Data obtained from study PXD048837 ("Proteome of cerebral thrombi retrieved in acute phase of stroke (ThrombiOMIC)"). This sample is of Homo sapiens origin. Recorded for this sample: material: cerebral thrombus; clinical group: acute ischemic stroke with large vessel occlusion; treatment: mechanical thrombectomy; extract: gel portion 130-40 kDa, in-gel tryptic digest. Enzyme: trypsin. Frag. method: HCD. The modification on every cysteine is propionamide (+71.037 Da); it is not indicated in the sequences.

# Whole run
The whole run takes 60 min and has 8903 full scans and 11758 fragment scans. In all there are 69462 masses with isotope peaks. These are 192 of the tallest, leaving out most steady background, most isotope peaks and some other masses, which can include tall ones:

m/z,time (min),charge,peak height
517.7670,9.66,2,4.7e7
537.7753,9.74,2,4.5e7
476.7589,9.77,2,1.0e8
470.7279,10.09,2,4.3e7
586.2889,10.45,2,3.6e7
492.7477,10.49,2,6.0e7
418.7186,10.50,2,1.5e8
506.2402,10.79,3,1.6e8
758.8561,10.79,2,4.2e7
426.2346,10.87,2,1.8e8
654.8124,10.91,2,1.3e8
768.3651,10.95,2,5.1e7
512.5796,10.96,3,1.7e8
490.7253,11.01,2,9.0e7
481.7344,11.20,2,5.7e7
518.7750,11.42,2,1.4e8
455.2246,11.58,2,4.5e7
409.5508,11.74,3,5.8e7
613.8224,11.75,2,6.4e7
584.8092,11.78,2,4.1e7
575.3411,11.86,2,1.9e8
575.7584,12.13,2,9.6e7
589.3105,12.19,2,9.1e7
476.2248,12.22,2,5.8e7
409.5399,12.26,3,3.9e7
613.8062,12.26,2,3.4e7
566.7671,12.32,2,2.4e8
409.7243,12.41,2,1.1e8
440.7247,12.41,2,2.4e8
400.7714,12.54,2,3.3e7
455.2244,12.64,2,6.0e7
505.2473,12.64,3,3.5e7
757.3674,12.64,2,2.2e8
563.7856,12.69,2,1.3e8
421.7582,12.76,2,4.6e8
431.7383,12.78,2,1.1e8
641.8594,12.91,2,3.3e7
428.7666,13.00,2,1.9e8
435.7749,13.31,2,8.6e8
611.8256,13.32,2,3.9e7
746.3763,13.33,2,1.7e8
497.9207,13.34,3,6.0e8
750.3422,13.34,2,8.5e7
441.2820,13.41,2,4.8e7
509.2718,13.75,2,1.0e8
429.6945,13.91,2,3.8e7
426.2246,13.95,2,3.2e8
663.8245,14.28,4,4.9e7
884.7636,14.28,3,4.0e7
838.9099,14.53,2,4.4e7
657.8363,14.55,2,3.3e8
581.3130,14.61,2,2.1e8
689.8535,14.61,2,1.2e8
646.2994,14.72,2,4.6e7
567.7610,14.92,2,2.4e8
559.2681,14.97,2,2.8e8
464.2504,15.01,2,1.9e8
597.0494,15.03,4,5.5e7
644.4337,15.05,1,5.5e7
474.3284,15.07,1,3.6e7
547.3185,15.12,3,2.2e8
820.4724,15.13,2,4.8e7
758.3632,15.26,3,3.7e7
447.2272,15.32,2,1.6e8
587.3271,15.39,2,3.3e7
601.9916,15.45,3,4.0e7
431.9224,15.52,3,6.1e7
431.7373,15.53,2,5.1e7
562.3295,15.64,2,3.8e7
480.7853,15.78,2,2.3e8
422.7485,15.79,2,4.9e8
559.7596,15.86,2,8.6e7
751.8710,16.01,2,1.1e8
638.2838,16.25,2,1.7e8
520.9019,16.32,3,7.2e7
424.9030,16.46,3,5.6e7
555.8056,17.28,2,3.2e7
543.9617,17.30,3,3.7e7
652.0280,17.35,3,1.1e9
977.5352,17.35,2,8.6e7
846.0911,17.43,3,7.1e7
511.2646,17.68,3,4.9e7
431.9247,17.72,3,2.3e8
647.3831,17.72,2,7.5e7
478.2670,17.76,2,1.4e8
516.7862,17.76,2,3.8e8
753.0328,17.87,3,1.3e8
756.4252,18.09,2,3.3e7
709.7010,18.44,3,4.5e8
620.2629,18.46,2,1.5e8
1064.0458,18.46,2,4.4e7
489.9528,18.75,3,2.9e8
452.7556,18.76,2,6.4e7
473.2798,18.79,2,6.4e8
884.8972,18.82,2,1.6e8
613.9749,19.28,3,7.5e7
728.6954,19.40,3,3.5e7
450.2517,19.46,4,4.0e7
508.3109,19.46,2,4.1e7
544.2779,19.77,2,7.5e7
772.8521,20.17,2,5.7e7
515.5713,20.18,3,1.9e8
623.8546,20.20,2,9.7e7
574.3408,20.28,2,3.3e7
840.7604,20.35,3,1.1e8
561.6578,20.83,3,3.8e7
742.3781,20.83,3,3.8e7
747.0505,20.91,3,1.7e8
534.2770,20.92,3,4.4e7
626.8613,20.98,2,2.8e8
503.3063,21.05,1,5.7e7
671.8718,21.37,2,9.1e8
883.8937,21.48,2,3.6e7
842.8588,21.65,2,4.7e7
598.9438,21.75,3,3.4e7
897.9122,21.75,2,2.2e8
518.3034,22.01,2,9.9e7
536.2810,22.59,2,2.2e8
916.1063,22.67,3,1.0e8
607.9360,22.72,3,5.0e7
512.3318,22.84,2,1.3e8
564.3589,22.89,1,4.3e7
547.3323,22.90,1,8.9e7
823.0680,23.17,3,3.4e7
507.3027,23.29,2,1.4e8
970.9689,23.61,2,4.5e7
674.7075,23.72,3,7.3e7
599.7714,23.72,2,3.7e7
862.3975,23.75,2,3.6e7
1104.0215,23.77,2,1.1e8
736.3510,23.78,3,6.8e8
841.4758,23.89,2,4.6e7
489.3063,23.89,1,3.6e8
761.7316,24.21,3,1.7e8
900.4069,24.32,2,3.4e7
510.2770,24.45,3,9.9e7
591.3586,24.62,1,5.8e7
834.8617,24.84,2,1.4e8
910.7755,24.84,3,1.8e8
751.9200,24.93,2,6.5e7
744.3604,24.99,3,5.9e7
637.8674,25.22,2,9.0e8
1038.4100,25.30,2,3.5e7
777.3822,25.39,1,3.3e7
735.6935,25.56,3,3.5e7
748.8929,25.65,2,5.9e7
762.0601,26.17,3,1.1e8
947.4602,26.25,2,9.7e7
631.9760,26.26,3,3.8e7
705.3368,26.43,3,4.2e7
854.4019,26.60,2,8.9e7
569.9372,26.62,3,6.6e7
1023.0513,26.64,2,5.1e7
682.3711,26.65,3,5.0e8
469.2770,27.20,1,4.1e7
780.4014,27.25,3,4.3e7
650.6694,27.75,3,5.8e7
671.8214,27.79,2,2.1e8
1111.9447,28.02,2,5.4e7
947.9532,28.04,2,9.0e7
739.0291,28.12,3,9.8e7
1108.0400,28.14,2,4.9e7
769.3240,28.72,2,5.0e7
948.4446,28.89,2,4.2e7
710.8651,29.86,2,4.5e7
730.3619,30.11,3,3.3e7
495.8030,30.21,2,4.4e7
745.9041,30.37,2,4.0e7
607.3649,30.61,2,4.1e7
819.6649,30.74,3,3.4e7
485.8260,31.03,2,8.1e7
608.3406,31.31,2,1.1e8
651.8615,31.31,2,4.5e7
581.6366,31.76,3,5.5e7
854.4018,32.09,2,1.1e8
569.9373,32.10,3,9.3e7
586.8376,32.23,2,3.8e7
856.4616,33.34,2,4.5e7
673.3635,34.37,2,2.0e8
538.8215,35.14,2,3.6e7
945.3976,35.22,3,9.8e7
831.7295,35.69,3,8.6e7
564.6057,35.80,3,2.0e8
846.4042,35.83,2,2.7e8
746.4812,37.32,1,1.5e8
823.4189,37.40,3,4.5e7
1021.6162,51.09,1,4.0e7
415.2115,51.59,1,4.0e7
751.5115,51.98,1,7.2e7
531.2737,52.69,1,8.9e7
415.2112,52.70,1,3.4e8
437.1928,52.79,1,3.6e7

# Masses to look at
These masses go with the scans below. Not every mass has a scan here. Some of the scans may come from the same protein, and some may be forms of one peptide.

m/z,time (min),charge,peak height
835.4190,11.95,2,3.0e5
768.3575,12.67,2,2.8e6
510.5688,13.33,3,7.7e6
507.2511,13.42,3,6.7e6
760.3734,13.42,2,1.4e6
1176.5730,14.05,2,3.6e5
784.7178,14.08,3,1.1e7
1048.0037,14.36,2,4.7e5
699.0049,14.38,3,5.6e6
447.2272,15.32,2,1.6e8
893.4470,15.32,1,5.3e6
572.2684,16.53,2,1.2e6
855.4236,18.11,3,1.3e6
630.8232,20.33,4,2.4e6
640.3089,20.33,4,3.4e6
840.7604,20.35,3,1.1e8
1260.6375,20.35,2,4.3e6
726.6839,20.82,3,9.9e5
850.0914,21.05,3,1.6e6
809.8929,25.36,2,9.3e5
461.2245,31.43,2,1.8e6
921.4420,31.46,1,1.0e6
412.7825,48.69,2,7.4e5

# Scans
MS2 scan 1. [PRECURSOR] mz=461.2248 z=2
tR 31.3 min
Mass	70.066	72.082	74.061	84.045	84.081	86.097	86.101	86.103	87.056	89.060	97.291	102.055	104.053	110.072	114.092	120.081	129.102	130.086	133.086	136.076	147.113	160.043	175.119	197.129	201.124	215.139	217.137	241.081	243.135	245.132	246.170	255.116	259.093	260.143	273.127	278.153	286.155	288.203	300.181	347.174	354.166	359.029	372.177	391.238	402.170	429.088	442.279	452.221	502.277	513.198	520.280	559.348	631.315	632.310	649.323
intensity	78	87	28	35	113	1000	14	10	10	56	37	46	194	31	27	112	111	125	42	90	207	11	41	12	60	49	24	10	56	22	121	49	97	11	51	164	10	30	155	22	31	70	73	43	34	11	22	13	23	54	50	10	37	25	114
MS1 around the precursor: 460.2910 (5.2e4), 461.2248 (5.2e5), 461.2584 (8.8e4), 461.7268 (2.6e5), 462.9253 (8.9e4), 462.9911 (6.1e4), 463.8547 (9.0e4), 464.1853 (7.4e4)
First choice: [Formyl]-MLEEIMK (prob. 0.85)
Source protein: Fibrinogen gamma chain (FGG, P02679)
Annotated peaks: immonium E-H2O at 84.05, immonium K-NH3 at 84.08, immonium L/I at 86.10, immonium E at 102.06, immonium M at 104.05, y_1-H2O at 129.10, y_1-NH3 at 130.09, y_1 at 147.11, b_1 at 160.04, int(LE-CO) at 215.14, int(EE-H2O) at 241.08, int(LE) at 243.14, a_2 at 245.13, b_2-H2O at 255.12, int(EE) at 259.09, y_2-H2O at 260.14, b_2 at 273.13, y_2 at 278.15, int(LEE-H2O) at 354.17, int(LEE) at 372.18, y_3 at 391.24, b_3 at 402.17, precursor-H2O++ at 452.22, b_4-H2O at 513.20, y_4 at 520.28, y_5-H2O at 631.32, y_5 at 649.32

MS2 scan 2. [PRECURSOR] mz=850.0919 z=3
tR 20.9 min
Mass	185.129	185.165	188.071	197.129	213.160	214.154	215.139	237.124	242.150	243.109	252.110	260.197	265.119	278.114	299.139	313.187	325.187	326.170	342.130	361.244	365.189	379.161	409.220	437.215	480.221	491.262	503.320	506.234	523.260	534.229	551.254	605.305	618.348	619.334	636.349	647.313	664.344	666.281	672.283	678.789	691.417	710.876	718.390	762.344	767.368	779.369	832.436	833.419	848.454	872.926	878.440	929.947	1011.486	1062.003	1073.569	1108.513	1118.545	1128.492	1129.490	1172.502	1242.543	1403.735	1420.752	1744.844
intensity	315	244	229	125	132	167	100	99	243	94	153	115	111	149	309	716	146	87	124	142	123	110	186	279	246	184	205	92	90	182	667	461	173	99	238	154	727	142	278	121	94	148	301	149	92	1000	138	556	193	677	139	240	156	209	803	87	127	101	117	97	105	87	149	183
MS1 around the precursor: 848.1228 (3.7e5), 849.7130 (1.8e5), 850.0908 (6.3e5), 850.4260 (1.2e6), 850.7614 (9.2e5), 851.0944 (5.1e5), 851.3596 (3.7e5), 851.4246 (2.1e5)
First choice: AIQLTYNPDES[Formyl]SKPNMIDAATLK (prob. 0.45); or AIQLTYNPDESS[Formyl]KPNMIDAATLK (prob. 0.45)
The doubt is over which residue is modified.
Source protein: Fibrinogen gamma chain (FGG, P02679)
Annotated peaks (first sequence): b_2 at 185.13, y_2 at 260.20, b_3 at 313.19, int(PDE) at 342.13, y_3 at 361.24, int(TYN) at 379.16, y_5 at 503.32, y_6 at 618.35, int(PDES[Formyl]SK) at 672.28, y_16++ at 872.93, y_17++ at 929.95, y_18++ at 1011.49, y_19++ at 1062.00, y_10 at 1073.57, y_20++ at 1118.55, y_13 at 1403.74, y_16 at 1744.84

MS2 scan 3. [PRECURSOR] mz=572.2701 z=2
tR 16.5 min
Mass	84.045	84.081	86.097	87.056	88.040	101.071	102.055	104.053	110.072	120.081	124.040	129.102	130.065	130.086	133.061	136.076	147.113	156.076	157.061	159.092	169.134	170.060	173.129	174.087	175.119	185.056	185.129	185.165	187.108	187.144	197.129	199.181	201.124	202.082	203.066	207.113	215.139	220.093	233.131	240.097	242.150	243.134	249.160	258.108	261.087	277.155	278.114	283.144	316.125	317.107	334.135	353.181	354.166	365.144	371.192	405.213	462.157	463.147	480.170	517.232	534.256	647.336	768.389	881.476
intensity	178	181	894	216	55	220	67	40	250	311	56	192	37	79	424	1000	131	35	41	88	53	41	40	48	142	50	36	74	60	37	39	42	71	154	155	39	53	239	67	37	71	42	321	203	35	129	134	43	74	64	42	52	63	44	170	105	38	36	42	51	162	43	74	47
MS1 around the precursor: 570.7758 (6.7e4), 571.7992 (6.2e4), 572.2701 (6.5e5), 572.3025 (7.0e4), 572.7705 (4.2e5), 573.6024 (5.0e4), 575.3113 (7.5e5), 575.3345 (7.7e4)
First choice: YLQEIYNSN (prob. 0.99)
Source protein: Fibrinogen gamma chain (FGG, P02679)
Annotated peaks: immonium E-H2O at 84.05, immonium L/I at 86.10, immonium N at 87.06, immonium Q at 101.07, immonium E at 102.06, y_1 at 133.06, immonium Y at 136.08, y_2-H2O at 202.08, y_2-NH3 at 203.07, int(EI-CO) at 215.14, y_2 at 220.09, int(QE-H2O) at 240.10, int(LQ) at 242.15, int(EI) at 243.13, a_2 at 249.16, int(QE) at 258.11, b_2 at 277.16, int(YN) at 278.11, y_3-H2O at 316.13, y_3-NH3 at 317.11, y_3 at 334.14, int(LQE-H2O) at 353.18, int(YNS) at 365.14, int(LQE) at 371.19, b_3 at 405.21, y_4-NH3 at 480.17, b_4-NH3 at 517.23, b_4 at 534.26, b_5 at 647.34

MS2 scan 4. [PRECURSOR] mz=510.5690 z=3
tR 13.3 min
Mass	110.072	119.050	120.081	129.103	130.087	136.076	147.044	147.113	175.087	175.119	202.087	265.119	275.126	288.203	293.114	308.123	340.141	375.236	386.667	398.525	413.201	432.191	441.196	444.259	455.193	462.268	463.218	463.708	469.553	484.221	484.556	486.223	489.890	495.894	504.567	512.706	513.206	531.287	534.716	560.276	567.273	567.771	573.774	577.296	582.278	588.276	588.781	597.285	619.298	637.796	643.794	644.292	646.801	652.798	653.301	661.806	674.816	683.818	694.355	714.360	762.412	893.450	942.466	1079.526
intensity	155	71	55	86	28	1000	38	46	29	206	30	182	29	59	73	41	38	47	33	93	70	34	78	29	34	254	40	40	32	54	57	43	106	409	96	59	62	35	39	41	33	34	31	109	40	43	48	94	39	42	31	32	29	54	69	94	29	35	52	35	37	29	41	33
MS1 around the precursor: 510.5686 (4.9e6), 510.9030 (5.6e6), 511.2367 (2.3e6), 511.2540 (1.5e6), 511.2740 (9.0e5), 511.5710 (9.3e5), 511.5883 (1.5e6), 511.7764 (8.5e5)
First choice: YEASILTHDSSIR + a calcium ion in place of two protons (+37.947 Da) (site open) (prob. 0.90)
Source protein: Fibrinogen gamma chain (FGG, P02679)
Annotated peaks: immonium H at 110.07, immonium Y at 136.08, y_1 at 175.12, a_2 at 265.12, y_2 at 288.20, b_2 at 293.11, y_5++ at 308.12, y_3 at 375.24, y_11+++ at 413.20, y_4-H2O at 444.26, y_4 at 462.27, precursor-H2O+++ at 504.57, b_9++ at 534.72, y_11++ at 619.30, y_12-H2O++ at 674.82, y_12++ at 683.82, y_9 at 1079.53

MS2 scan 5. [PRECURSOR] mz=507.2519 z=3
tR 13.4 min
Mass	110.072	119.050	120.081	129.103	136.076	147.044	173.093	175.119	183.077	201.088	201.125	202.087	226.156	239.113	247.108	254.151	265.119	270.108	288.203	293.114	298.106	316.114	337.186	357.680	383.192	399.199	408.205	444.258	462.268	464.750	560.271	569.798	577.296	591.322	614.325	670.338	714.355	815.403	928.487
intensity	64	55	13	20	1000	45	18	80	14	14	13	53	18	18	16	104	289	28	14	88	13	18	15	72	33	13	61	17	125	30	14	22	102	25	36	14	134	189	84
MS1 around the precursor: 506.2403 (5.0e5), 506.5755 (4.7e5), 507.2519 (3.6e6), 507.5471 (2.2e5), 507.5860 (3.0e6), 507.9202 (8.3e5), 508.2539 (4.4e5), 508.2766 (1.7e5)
Relative to scan 4, the neutral mass is about 9.95 Da lighter. The peaks in common include that scan's b_2, y_1, y_2 and y_4. Moved by the same mass, divided by the ion's charge: that scan's y_11++ to 614.33.
First choice: YEAS[Formyl]ILTHDSSIR (prob. 0.85)
Source protein: Fibrinogen gamma chain (FGG, P02679)
Annotated peaks: immonium H at 110.07, immonium Y at 136.08, int(EA-CO) at 173.09, y_1 at 175.12, int(EA-H2O) at 183.08, int(EA) at 201.09, int(SI) at 201.13, int(TH) at 239.11, a_2 at 265.12, y_2 at 288.20, b_2 at 293.11, int(EAS[Formyl]-H2O) at 298.11, int(EAS[Formyl]) at 316.11, y_6++ at 357.68, y_7-H2O++ at 399.20, y_7++ at 408.21, y_4-H2O at 444.26, y_4 at 462.27, y_8++ at 464.75, y_5-NH3 at 560.27, y_10-H2O++ at 569.80, y_5 at 577.30, y_11++ at 614.33, y_6 at 714.36, y_7 at 815.40, y_8 at 928.49

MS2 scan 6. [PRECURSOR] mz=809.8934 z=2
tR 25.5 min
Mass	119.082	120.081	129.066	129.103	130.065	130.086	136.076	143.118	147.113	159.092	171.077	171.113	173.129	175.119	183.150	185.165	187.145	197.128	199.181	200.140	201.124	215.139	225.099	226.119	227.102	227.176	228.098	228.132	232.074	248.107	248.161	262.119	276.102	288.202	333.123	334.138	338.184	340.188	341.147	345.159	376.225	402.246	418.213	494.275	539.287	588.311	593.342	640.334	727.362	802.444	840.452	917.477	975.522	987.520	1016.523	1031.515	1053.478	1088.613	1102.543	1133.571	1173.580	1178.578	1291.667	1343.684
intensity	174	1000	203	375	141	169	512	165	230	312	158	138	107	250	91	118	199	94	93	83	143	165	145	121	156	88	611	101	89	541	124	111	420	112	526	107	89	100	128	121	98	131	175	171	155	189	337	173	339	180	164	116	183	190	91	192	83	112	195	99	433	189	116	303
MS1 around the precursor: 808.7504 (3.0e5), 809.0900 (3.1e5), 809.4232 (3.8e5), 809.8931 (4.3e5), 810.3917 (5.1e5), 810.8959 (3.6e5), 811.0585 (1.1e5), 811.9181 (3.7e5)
First choice: TCGIADFLSTYQTK (prob. 0.99)
Source protein: Fibrinogen gamma chain (FGG, P02679)
Annotated peaks: immonium F at 120.08, y_1-H2O at 129.10, y_1-NH3 at 130.09, immonium Y at 136.08, int(GI-CO) at 143.12, y_1 at 147.11, int(GI) at 171.11, int(LS-CO) at 173.13, int(LS) at 201.12, int(CG) at 232.07, a_2 at 248.11, y_2 at 248.16, b_2 at 276.10, b_3 at 333.12, int(CGI) at 345.16, y_3 at 376.23, y_4 at 539.29, y_5 at 640.33, y_6 at 727.36, y_7 at 840.45, y_8 at 987.52, y_9 at 1102.54, y_10 at 1173.58, y_12 at 1343.68

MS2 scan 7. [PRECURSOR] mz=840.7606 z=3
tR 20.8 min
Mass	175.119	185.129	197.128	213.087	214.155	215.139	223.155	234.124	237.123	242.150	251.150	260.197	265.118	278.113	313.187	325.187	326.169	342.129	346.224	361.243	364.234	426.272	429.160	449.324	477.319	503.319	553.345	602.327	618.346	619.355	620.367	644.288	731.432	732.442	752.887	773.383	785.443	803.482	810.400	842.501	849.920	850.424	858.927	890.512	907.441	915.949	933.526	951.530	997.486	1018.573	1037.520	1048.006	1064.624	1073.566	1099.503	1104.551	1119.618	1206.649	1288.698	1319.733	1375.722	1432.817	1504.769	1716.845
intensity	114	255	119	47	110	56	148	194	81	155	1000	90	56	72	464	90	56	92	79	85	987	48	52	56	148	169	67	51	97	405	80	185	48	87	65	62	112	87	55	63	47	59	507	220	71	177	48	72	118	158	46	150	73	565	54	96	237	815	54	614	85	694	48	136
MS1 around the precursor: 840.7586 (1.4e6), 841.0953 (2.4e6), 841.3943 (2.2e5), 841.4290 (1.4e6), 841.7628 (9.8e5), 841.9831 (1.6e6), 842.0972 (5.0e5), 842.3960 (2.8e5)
First choice: AIQLTYNPDESSKPNMIDAATLK (prob. 0.99)
Source protein: Fibrinogen gamma chain (FGG, P02679)
Annotated peaks: b_2 at 185.13, y_2 at 260.20, b_3 at 313.19, int(PDE) at 342.13, y_3 at 361.24, b_4 at 426.27, int(PDES) at 429.16, y_5 at 503.32, y_6 at 618.35, int(PDESSK) at 644.29, y_7 at 731.43, y_14++ at 752.89, y_15++ at 810.40, y_16-H2O++ at 849.92, y_16-H2O++ M+1 at 850.42, y_16++ at 858.93, y_17-NH3++ at 907.44, y_17++ at 915.95, y_18++ at 997.49, y_19++ at 1048.01, y_10 at 1073.57, y_20++ at 1104.55, y_12 at 1288.70, y_13 at 1375.72, y_14 at 1504.77, y_16 at 1716.85

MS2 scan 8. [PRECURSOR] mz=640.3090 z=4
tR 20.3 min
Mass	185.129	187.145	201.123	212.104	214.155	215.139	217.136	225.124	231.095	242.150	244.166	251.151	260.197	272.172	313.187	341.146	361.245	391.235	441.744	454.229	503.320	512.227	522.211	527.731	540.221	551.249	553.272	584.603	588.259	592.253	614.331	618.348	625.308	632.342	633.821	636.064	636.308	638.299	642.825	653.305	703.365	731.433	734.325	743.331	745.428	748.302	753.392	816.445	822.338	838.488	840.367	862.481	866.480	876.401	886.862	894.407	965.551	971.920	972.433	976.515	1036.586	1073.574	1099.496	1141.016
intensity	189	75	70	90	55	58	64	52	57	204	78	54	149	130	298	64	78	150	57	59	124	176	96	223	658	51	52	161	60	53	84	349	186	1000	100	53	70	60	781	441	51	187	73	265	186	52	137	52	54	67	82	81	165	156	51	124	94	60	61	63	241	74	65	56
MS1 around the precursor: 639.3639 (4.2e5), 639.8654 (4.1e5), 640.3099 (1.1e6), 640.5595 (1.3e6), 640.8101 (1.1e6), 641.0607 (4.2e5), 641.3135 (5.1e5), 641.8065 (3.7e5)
First choice: AIQLTYNPDESSKPNMIDAATLK and a calcium ion in place of two protons (+37.947 Da), position not fixed by the fragments (prob. 0.40)
Source protein: Fibrinogen gamma chain (FGG, P02679), if the peptide is right
Annotated peaks: b_2 at 185.13, y_2 at 260.20, b_3 at 313.19, y_3 at 361.25, y_5 at 503.32, y_6 at 618.35, y_7 at 731.43, b_13-H2O++ at 734.33, b_13++ at 743.33, b_15-NH3++ at 840.37, y_9 at 976.52, y_10 at 1073.57, b_20++ at 1099.50, b_21-H2O++ at 1141.02

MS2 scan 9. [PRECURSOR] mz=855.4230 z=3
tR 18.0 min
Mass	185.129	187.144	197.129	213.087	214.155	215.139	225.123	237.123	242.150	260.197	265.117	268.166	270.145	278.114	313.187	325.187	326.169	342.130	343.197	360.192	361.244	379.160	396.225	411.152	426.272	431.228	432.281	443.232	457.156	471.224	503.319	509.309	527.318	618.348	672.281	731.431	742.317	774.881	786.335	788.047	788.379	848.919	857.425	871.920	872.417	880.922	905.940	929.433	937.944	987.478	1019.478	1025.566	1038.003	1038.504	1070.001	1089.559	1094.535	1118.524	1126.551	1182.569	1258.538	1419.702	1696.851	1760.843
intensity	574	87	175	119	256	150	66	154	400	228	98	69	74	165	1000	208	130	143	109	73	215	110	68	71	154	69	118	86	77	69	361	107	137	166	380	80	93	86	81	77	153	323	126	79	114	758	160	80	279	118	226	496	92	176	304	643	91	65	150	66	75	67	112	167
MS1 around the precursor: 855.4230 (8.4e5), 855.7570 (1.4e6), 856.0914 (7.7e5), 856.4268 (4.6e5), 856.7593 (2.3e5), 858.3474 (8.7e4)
First choice: AIQLTYNPDES[Formyl]SKPNM[Oxidation]IDAATLK (prob. 0.45); or AIQLTYNPDESS[Formyl]KPNM[Oxidation]IDAATLK (prob. 0.45)
The doubt is over which residue is modified.
Source protein: Fibrinogen gamma chain (FGG, P02679)
Annotated peaks (first sequence): b_2 at 185.13, int(LT-CO) at 187.14, int(LT-H2O) at 197.13, int(PD) at 213.09, int(IQ-CO) at 214.16, int(LT) at 215.14, int(TY-CO) at 237.12, int(IQ) at 242.15, y_2 at 260.20, int(TY) at 265.12, int(YN) at 278.11, b_3 at 313.19, int(QLT-H2O) at 325.19, int(PDE) at 342.13, int(QLT) at 343.20, y_3 at 361.24, int(TYN) at 379.16, b_4 at 426.27, y_8-NH3++ at 431.23, y_4 at 432.28, int(PDES[Formyl]) at 457.16, y_5 at 503.32, b_5-H2O at 509.31, b_5 at 527.32, y_6 at 618.35, int(PDES[Formyl]SK) at 672.28, y_7 at 731.43, y_14++ at 774.88, y_16-CH4SO++ at 848.92, y_16-H2O++ at 871.92, y_16-NH3++ at 872.42, y_16++ at 880.92, y_17-CH4SO++ at 905.94, y_17-NH3++ at 929.43, y_17++ at 937.94, y_18-CH4SO++ at 987.48, y_18++ at 1019.48, y_10-CH4SO at 1025.57, y_19-CH4SO++ at 1038.00, y_19-CH4SO++ M+1 at 1038.50, y_19++ at 1070.00, y_10 at 1089.56, y_20++ at 1126.55, y_13 at 1419.70, y_16-CH4SO at 1696.85, y_16 at 1760.84

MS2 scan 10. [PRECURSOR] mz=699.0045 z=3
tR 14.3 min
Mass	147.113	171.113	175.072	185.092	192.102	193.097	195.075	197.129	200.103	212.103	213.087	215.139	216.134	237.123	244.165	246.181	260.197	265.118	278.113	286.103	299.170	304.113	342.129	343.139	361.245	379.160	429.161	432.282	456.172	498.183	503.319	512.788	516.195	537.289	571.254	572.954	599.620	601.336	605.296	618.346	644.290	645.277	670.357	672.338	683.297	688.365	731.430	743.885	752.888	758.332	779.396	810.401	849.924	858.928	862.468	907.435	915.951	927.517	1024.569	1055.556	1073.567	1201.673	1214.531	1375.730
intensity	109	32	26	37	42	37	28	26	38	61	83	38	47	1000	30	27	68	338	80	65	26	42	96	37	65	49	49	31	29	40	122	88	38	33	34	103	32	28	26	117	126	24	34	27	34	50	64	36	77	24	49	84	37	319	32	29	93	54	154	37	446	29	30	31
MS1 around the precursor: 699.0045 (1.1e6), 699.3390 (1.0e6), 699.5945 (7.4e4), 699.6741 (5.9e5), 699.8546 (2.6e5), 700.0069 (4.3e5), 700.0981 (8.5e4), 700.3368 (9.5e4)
Relative to scan 7, the neutral mass is about 425.27 Da lighter. The peaks in common include that scan's y_6, y_7, y_10, y_13, y_14++, y_15++, y_16++ and y_17++.
First choice: TYNPDESSKPNMIDAATLK (prob. 0.99)
Source protein: Fibrinogen gamma chain (FGG, P02679)
Annotated peaks: y_1 at 147.11, int(SS) at 175.07, int(PD-CO) at 185.09, int(TL-H2O) at 197.13, int(NP) at 212.10, int(PD) at 213.09, int(TL) at 215.14, int(SK) at 216.13, a_2 at 237.12, y_2 at 260.20, b_2 at 265.12, int(YN) at 278.11, int(ESS-H2O) at 286.10, int(ESS) at 304.11, int(PDE) at 342.13, y_3 at 361.25, b_3 at 379.16, int(PDES) at 429.16, y_4 at 432.28, int(NPDE) at 456.17, y_5 at 503.32, int(PDESS) at 516.20, y_10++ at 537.29, int(PNMID) at 571.25, y_16+++ at 572.95, y_11++ at 601.34, y_6 at 618.35, int(PDESSK) at 644.29, y_13++ at 688.37, y_7 at 731.43, y_14-H2O++ at 743.89, y_14++ at 752.89, y_15++ at 810.40, y_16-H2O++ at 849.92, y_16++ at 858.93, y_8 at 862.47, y_17-NH3++ at 907.44, y_17++ at 915.95, y_10-H2O at 1055.56, y_10 at 1073.57, y_13 at 1375.73

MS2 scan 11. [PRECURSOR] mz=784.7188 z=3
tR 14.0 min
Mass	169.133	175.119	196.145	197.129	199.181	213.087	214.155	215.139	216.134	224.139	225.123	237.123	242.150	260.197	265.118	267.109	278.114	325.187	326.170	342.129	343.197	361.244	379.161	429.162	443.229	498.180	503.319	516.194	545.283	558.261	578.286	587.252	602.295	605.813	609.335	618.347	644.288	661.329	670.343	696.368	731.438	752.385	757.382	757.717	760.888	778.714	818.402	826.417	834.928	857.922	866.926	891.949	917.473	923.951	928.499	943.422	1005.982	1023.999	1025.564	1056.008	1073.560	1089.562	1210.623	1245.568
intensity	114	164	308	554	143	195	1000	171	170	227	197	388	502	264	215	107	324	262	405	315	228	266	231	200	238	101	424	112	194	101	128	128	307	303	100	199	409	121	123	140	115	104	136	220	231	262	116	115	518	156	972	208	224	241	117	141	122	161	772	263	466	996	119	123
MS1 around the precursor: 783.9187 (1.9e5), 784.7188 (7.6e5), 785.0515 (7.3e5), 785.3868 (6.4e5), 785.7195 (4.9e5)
Compared with scan 7, this peptide measures about 168.13 Da lighter. Shared peaks include scan 7's y_2, y_3, y_5, y_6 and y_7.
First choice: QLTYNPDESSKPNM[Oxidation]IDAATLK (prob. 0.98)
Source protein: Fibrinogen gamma chain (FGG, P02679)
Annotated peaks: int(LT-H2O) at 197.13, int(PD) at 213.09, a_2 at 214.16, int(LT) at 215.14, int(SK) at 216.13, b_2-H2O at 224.14, b_2-NH3 at 225.12, int(TY-CO) at 237.12, b_2 at 242.15, y_2 at 260.20, int(TY) at 265.12, int(YN) at 278.11, b_3-H2O at 325.19, b_3-NH3 at 326.17, int(PDE) at 342.13, b_3 at 343.20, y_3 at 361.24, int(TYN) at 379.16, int(PDES) at 429.16, y_5 at 503.32, int(PDESS) at 516.19, y_10++ at 545.28, int(PNM[Oxidation]ID) at 587.25, b_5-H2O at 602.30, y_11++ at 609.34, y_6 at 618.35, int(PDESSK) at 644.29, y_13++ at 696.37, y_7 at 731.44, y_14-NH3++ at 752.39, y_14++ at 760.89, precursor-H2O+++ at 778.71, y_15++ at 818.40, y_16-CH4SO++ at 834.93, y_16-H2O++ at 857.92, y_16++ at 866.93, y_17-CH4SO++ at 891.95, y_17++ at 923.95, b_8-H2O at 943.42, y_19-CH4SO++ at 1024.00, y_10-CH4SO at 1025.56, y_19++ at 1056.01, y_10 at 1089.56, b_11-H2O at 1245.57

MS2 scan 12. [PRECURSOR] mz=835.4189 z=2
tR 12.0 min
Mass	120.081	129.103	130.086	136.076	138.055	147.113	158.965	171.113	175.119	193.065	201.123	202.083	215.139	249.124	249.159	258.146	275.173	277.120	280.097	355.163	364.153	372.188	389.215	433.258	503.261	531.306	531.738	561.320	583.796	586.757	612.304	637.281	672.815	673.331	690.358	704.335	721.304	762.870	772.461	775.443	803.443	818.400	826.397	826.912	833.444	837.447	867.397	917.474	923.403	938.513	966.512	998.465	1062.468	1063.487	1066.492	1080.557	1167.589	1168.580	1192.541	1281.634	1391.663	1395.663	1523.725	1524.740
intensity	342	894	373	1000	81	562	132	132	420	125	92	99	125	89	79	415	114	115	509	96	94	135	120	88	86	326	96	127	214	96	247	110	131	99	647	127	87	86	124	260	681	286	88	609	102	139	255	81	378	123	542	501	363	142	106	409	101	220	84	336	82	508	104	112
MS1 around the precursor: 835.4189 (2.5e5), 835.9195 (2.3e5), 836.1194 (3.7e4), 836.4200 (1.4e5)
First choice: RYLQEIYNSNNQK (prob. 0.99)
Source protein: Fibrinogen gamma chain (FGG, P02679)
Annotated peaks: y_1-H2O at 129.10, y_1-NH3 at 130.09, immonium Y at 136.08, y_1 at 147.11, int(NS) at 202.08, y_2-NH3 at 258.15, y_2 at 275.17, y_3-NH3 at 372.19, y_3 at 389.22, b_3 at 433.26, y_4 at 503.26, b_4 at 561.32, b_5-NH3 at 673.33, b_5 at 690.36, y_6 at 704.34, b_6 at 803.44, precursor-NH3++ at 826.91, y_7 at 867.40, a_7 at 938.51, b_7 at 966.51, b_8 at 1080.56, b_9 at 1167.59, b_10 at 1281.63, b_11 at 1395.66, b_12 at 1523.73, b_12 M+1 at 1524.74

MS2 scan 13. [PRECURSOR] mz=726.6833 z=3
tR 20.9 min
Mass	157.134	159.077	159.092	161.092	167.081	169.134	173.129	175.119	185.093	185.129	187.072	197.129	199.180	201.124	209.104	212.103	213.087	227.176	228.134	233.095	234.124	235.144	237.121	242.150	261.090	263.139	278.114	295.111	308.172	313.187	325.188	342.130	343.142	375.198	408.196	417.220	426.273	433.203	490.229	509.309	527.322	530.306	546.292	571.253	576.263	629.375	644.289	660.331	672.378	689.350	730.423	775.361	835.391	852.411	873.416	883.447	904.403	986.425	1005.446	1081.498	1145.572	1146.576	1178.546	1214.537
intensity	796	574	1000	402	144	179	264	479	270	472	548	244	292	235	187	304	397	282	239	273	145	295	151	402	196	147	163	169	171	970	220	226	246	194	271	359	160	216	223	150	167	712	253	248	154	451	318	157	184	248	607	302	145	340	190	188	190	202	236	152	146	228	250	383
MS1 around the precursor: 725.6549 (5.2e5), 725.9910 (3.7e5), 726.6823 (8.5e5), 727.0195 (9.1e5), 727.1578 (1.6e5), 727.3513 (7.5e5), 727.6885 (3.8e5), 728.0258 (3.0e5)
Against scan 7, this peptide measures about 342.23 Da lighter. Recurring here: scan 7's b_2, b_3 and b_4. Shifted by that mass: that scan's y_5 to 161.09 (y_2 here).
First choice: AIQLTYNPDESSKPNMIDAA (prob. 0.90)
Source protein: Fibrinogen gamma chain (FGG, P02679)
Annotated peaks: a_2 at 157.13, y_2 at 161.09, b_2 at 185.13, b_3 at 313.19, b_4 at 426.27, b_5-H2O at 509.31, b_5 at 527.32, b_6-H2O at 672.38

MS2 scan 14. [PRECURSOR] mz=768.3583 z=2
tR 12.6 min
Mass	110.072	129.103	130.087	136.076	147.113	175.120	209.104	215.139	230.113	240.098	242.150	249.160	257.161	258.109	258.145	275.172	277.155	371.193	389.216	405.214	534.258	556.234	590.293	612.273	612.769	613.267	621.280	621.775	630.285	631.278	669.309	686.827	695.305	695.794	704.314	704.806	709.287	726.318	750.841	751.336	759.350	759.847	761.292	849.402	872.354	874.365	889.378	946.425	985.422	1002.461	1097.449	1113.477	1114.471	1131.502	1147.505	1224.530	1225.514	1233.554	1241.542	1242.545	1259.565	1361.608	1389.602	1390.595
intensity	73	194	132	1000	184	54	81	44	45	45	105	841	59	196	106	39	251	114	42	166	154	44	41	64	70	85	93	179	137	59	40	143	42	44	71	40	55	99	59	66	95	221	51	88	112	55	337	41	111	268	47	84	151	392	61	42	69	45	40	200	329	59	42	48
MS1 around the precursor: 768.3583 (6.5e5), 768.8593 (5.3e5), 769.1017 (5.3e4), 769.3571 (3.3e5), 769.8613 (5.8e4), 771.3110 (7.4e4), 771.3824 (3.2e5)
First choice: unassigned

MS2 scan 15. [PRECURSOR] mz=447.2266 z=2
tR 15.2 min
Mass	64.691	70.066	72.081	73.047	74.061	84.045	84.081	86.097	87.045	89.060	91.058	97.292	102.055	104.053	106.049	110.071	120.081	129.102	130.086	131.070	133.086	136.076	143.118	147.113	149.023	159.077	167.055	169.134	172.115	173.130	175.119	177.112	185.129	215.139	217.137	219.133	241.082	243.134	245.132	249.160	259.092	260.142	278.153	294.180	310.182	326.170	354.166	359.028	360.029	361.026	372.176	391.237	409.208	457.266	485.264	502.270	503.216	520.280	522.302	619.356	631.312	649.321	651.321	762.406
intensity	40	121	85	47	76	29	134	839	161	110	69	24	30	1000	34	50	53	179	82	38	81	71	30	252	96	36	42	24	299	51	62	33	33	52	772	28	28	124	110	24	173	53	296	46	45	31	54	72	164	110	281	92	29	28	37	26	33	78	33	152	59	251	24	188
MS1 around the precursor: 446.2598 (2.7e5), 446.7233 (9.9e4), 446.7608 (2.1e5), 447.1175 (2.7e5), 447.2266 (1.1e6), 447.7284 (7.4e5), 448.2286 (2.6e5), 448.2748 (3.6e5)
Relative to scan 1, this peptide measures about 28.00 Da lighter. The peaks in common include scan 1's y_1, y_2, y_3, y_4 and y_5. Moved by the same mass: scan 1's b_2 to 245.13.
First choice: MLEEIMK (prob. 0.99)
Source protein: Fibrinogen gamma chain (FGG, P02679)
Annotated peaks: immonium E-H2O at 84.05, immonium K-NH3 at 84.08, immonium L/I at 86.10, immonium E at 102.06, immonium M at 104.05, y_1-H2O at 129.10, y_1-NH3 at 130.09, y_1 at 147.11, int(LE-CO) at 215.14, a_2 at 217.14, int(EE-H2O) at 241.08, int(LE) at 243.13, b_2 at 245.13, int(EE) at 259.09, y_2-H2O at 260.14, y_2 at 278.15, int(LEE-H2O) at 354.17, int(LEE) at 372.18, y_3 at 391.24, int(LEEI) at 485.26, y_4-H2O at 502.27, b_4 at 503.22, y_4 at 520.28, y_5-H2O at 631.31, y_5 at 649.32, y_6 at 762.41

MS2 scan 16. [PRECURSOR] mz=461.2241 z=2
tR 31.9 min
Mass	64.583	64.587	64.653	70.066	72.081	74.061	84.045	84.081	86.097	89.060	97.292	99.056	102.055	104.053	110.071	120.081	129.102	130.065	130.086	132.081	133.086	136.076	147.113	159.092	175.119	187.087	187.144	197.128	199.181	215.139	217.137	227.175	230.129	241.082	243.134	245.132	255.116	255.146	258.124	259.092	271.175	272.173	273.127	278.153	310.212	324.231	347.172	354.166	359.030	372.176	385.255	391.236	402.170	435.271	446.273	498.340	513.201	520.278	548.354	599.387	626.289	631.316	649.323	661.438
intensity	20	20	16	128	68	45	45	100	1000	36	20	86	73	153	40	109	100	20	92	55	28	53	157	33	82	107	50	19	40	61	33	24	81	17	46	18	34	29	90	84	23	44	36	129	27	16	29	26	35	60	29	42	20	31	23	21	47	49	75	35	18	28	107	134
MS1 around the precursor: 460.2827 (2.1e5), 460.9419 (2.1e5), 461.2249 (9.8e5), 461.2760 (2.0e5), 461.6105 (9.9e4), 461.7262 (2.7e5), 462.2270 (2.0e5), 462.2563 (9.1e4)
The same precursor as scan 1. Shared peaks include scan 1's b_2, b_3, y_1, y_2, y_3, y_4 and y_5.
First choice: [Formyl]-MLEEIMK (prob. 0.80)
Source protein: Fibrinogen gamma chain (FGG, P02679), if the peptide is right
Annotated peaks: immonium E-H2O at 84.05, immonium K-NH3 at 84.08, immonium L/I at 86.10, immonium E at 102.06, immonium M at 104.05, y_1-H2O at 129.10, y_1-NH3 at 130.09, y_1 at 147.11, int(LE-CO) at 215.14, int(EE-H2O) at 241.08, int(LE) at 243.13, a_2 at 245.13, b_2-H2O at 255.12, int(EE) at 259.09, b_2 at 273.13, y_2 at 278.15, int(LEE-H2O) at 354.17, int(LEE) at 372.18, y_3 at 391.24, b_3 at 402.17, b_4-H2O at 513.20, y_4 at 520.28, b_5-H2O at 626.29, y_5-H2O at 631.32, y_5 at 649.32

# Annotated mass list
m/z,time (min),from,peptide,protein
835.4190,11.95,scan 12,RYLQEIYNSNNQK,FGG
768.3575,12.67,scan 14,unknown,-
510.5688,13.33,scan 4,YEASILTHDSSIR + a calcium ion in place of two protons (+37.947 Da) (site open),FGG
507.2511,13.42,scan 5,YEAS[Formyl]ILTHDSSIR,FGG
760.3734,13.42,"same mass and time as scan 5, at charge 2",YEAS[Formyl]ILTHDSSIR,FGG
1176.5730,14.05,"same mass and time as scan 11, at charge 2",QLTYNPDESSKPNM[Oxidation]IDAATLK,FGG
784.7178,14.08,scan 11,QLTYNPDESSKPNM[Oxidation]IDAATLK,FGG
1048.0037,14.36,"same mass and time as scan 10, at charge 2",TYNPDESSKPNMIDAATLK,FGG
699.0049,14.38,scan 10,TYNPDESSKPNMIDAATLK,FGG
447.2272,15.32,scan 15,MLEEIMK,FGG
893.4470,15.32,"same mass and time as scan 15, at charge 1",MLEEIMK,FGG
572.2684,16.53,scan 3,YLQEIYNSN,FGG
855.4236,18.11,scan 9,AIQLTYNPDES[Formyl]SKPNM[Oxidation]IDAATLK (site uncertain),FGG
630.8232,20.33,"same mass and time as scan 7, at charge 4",AIQLTYNPDESSKPNMIDAATLK,FGG
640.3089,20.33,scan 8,AIQLTYNPDESSKPNMIDAATLK with a calcium ion in place of two protons (+37.947 Da) (unlocalised) (only a guess),"FGG, if the peptide is right"
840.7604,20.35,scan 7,AIQLTYNPDESSKPNMIDAATLK,FGG
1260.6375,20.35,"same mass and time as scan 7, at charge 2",AIQLTYNPDESSKPNMIDAATLK,FGG
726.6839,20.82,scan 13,AIQLTYNPDESSKPNMIDAA,FGG
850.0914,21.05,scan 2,AIQLTYNPDES[Formyl]SKPNMIDAATLK (site uncertain),FGG
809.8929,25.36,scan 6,TCGIADFLSTYQTK,FGG
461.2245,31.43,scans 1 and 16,[Formyl]-MLEEIMK,FGG
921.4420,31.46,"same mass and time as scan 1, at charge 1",[Formyl]-MLEEIMK,FGG
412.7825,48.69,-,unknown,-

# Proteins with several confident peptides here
- Scans 1, 2, 3, 4, 5, 6, 7, 9, 10, 11, 12, 13 and 15: 9 peptides of Fibrinogen gamma chain (FGG, P02679). These scans cover residues 48-61, 89-111 and 115-146 of its 453 residues. Scans 8 and 16 may belong here too.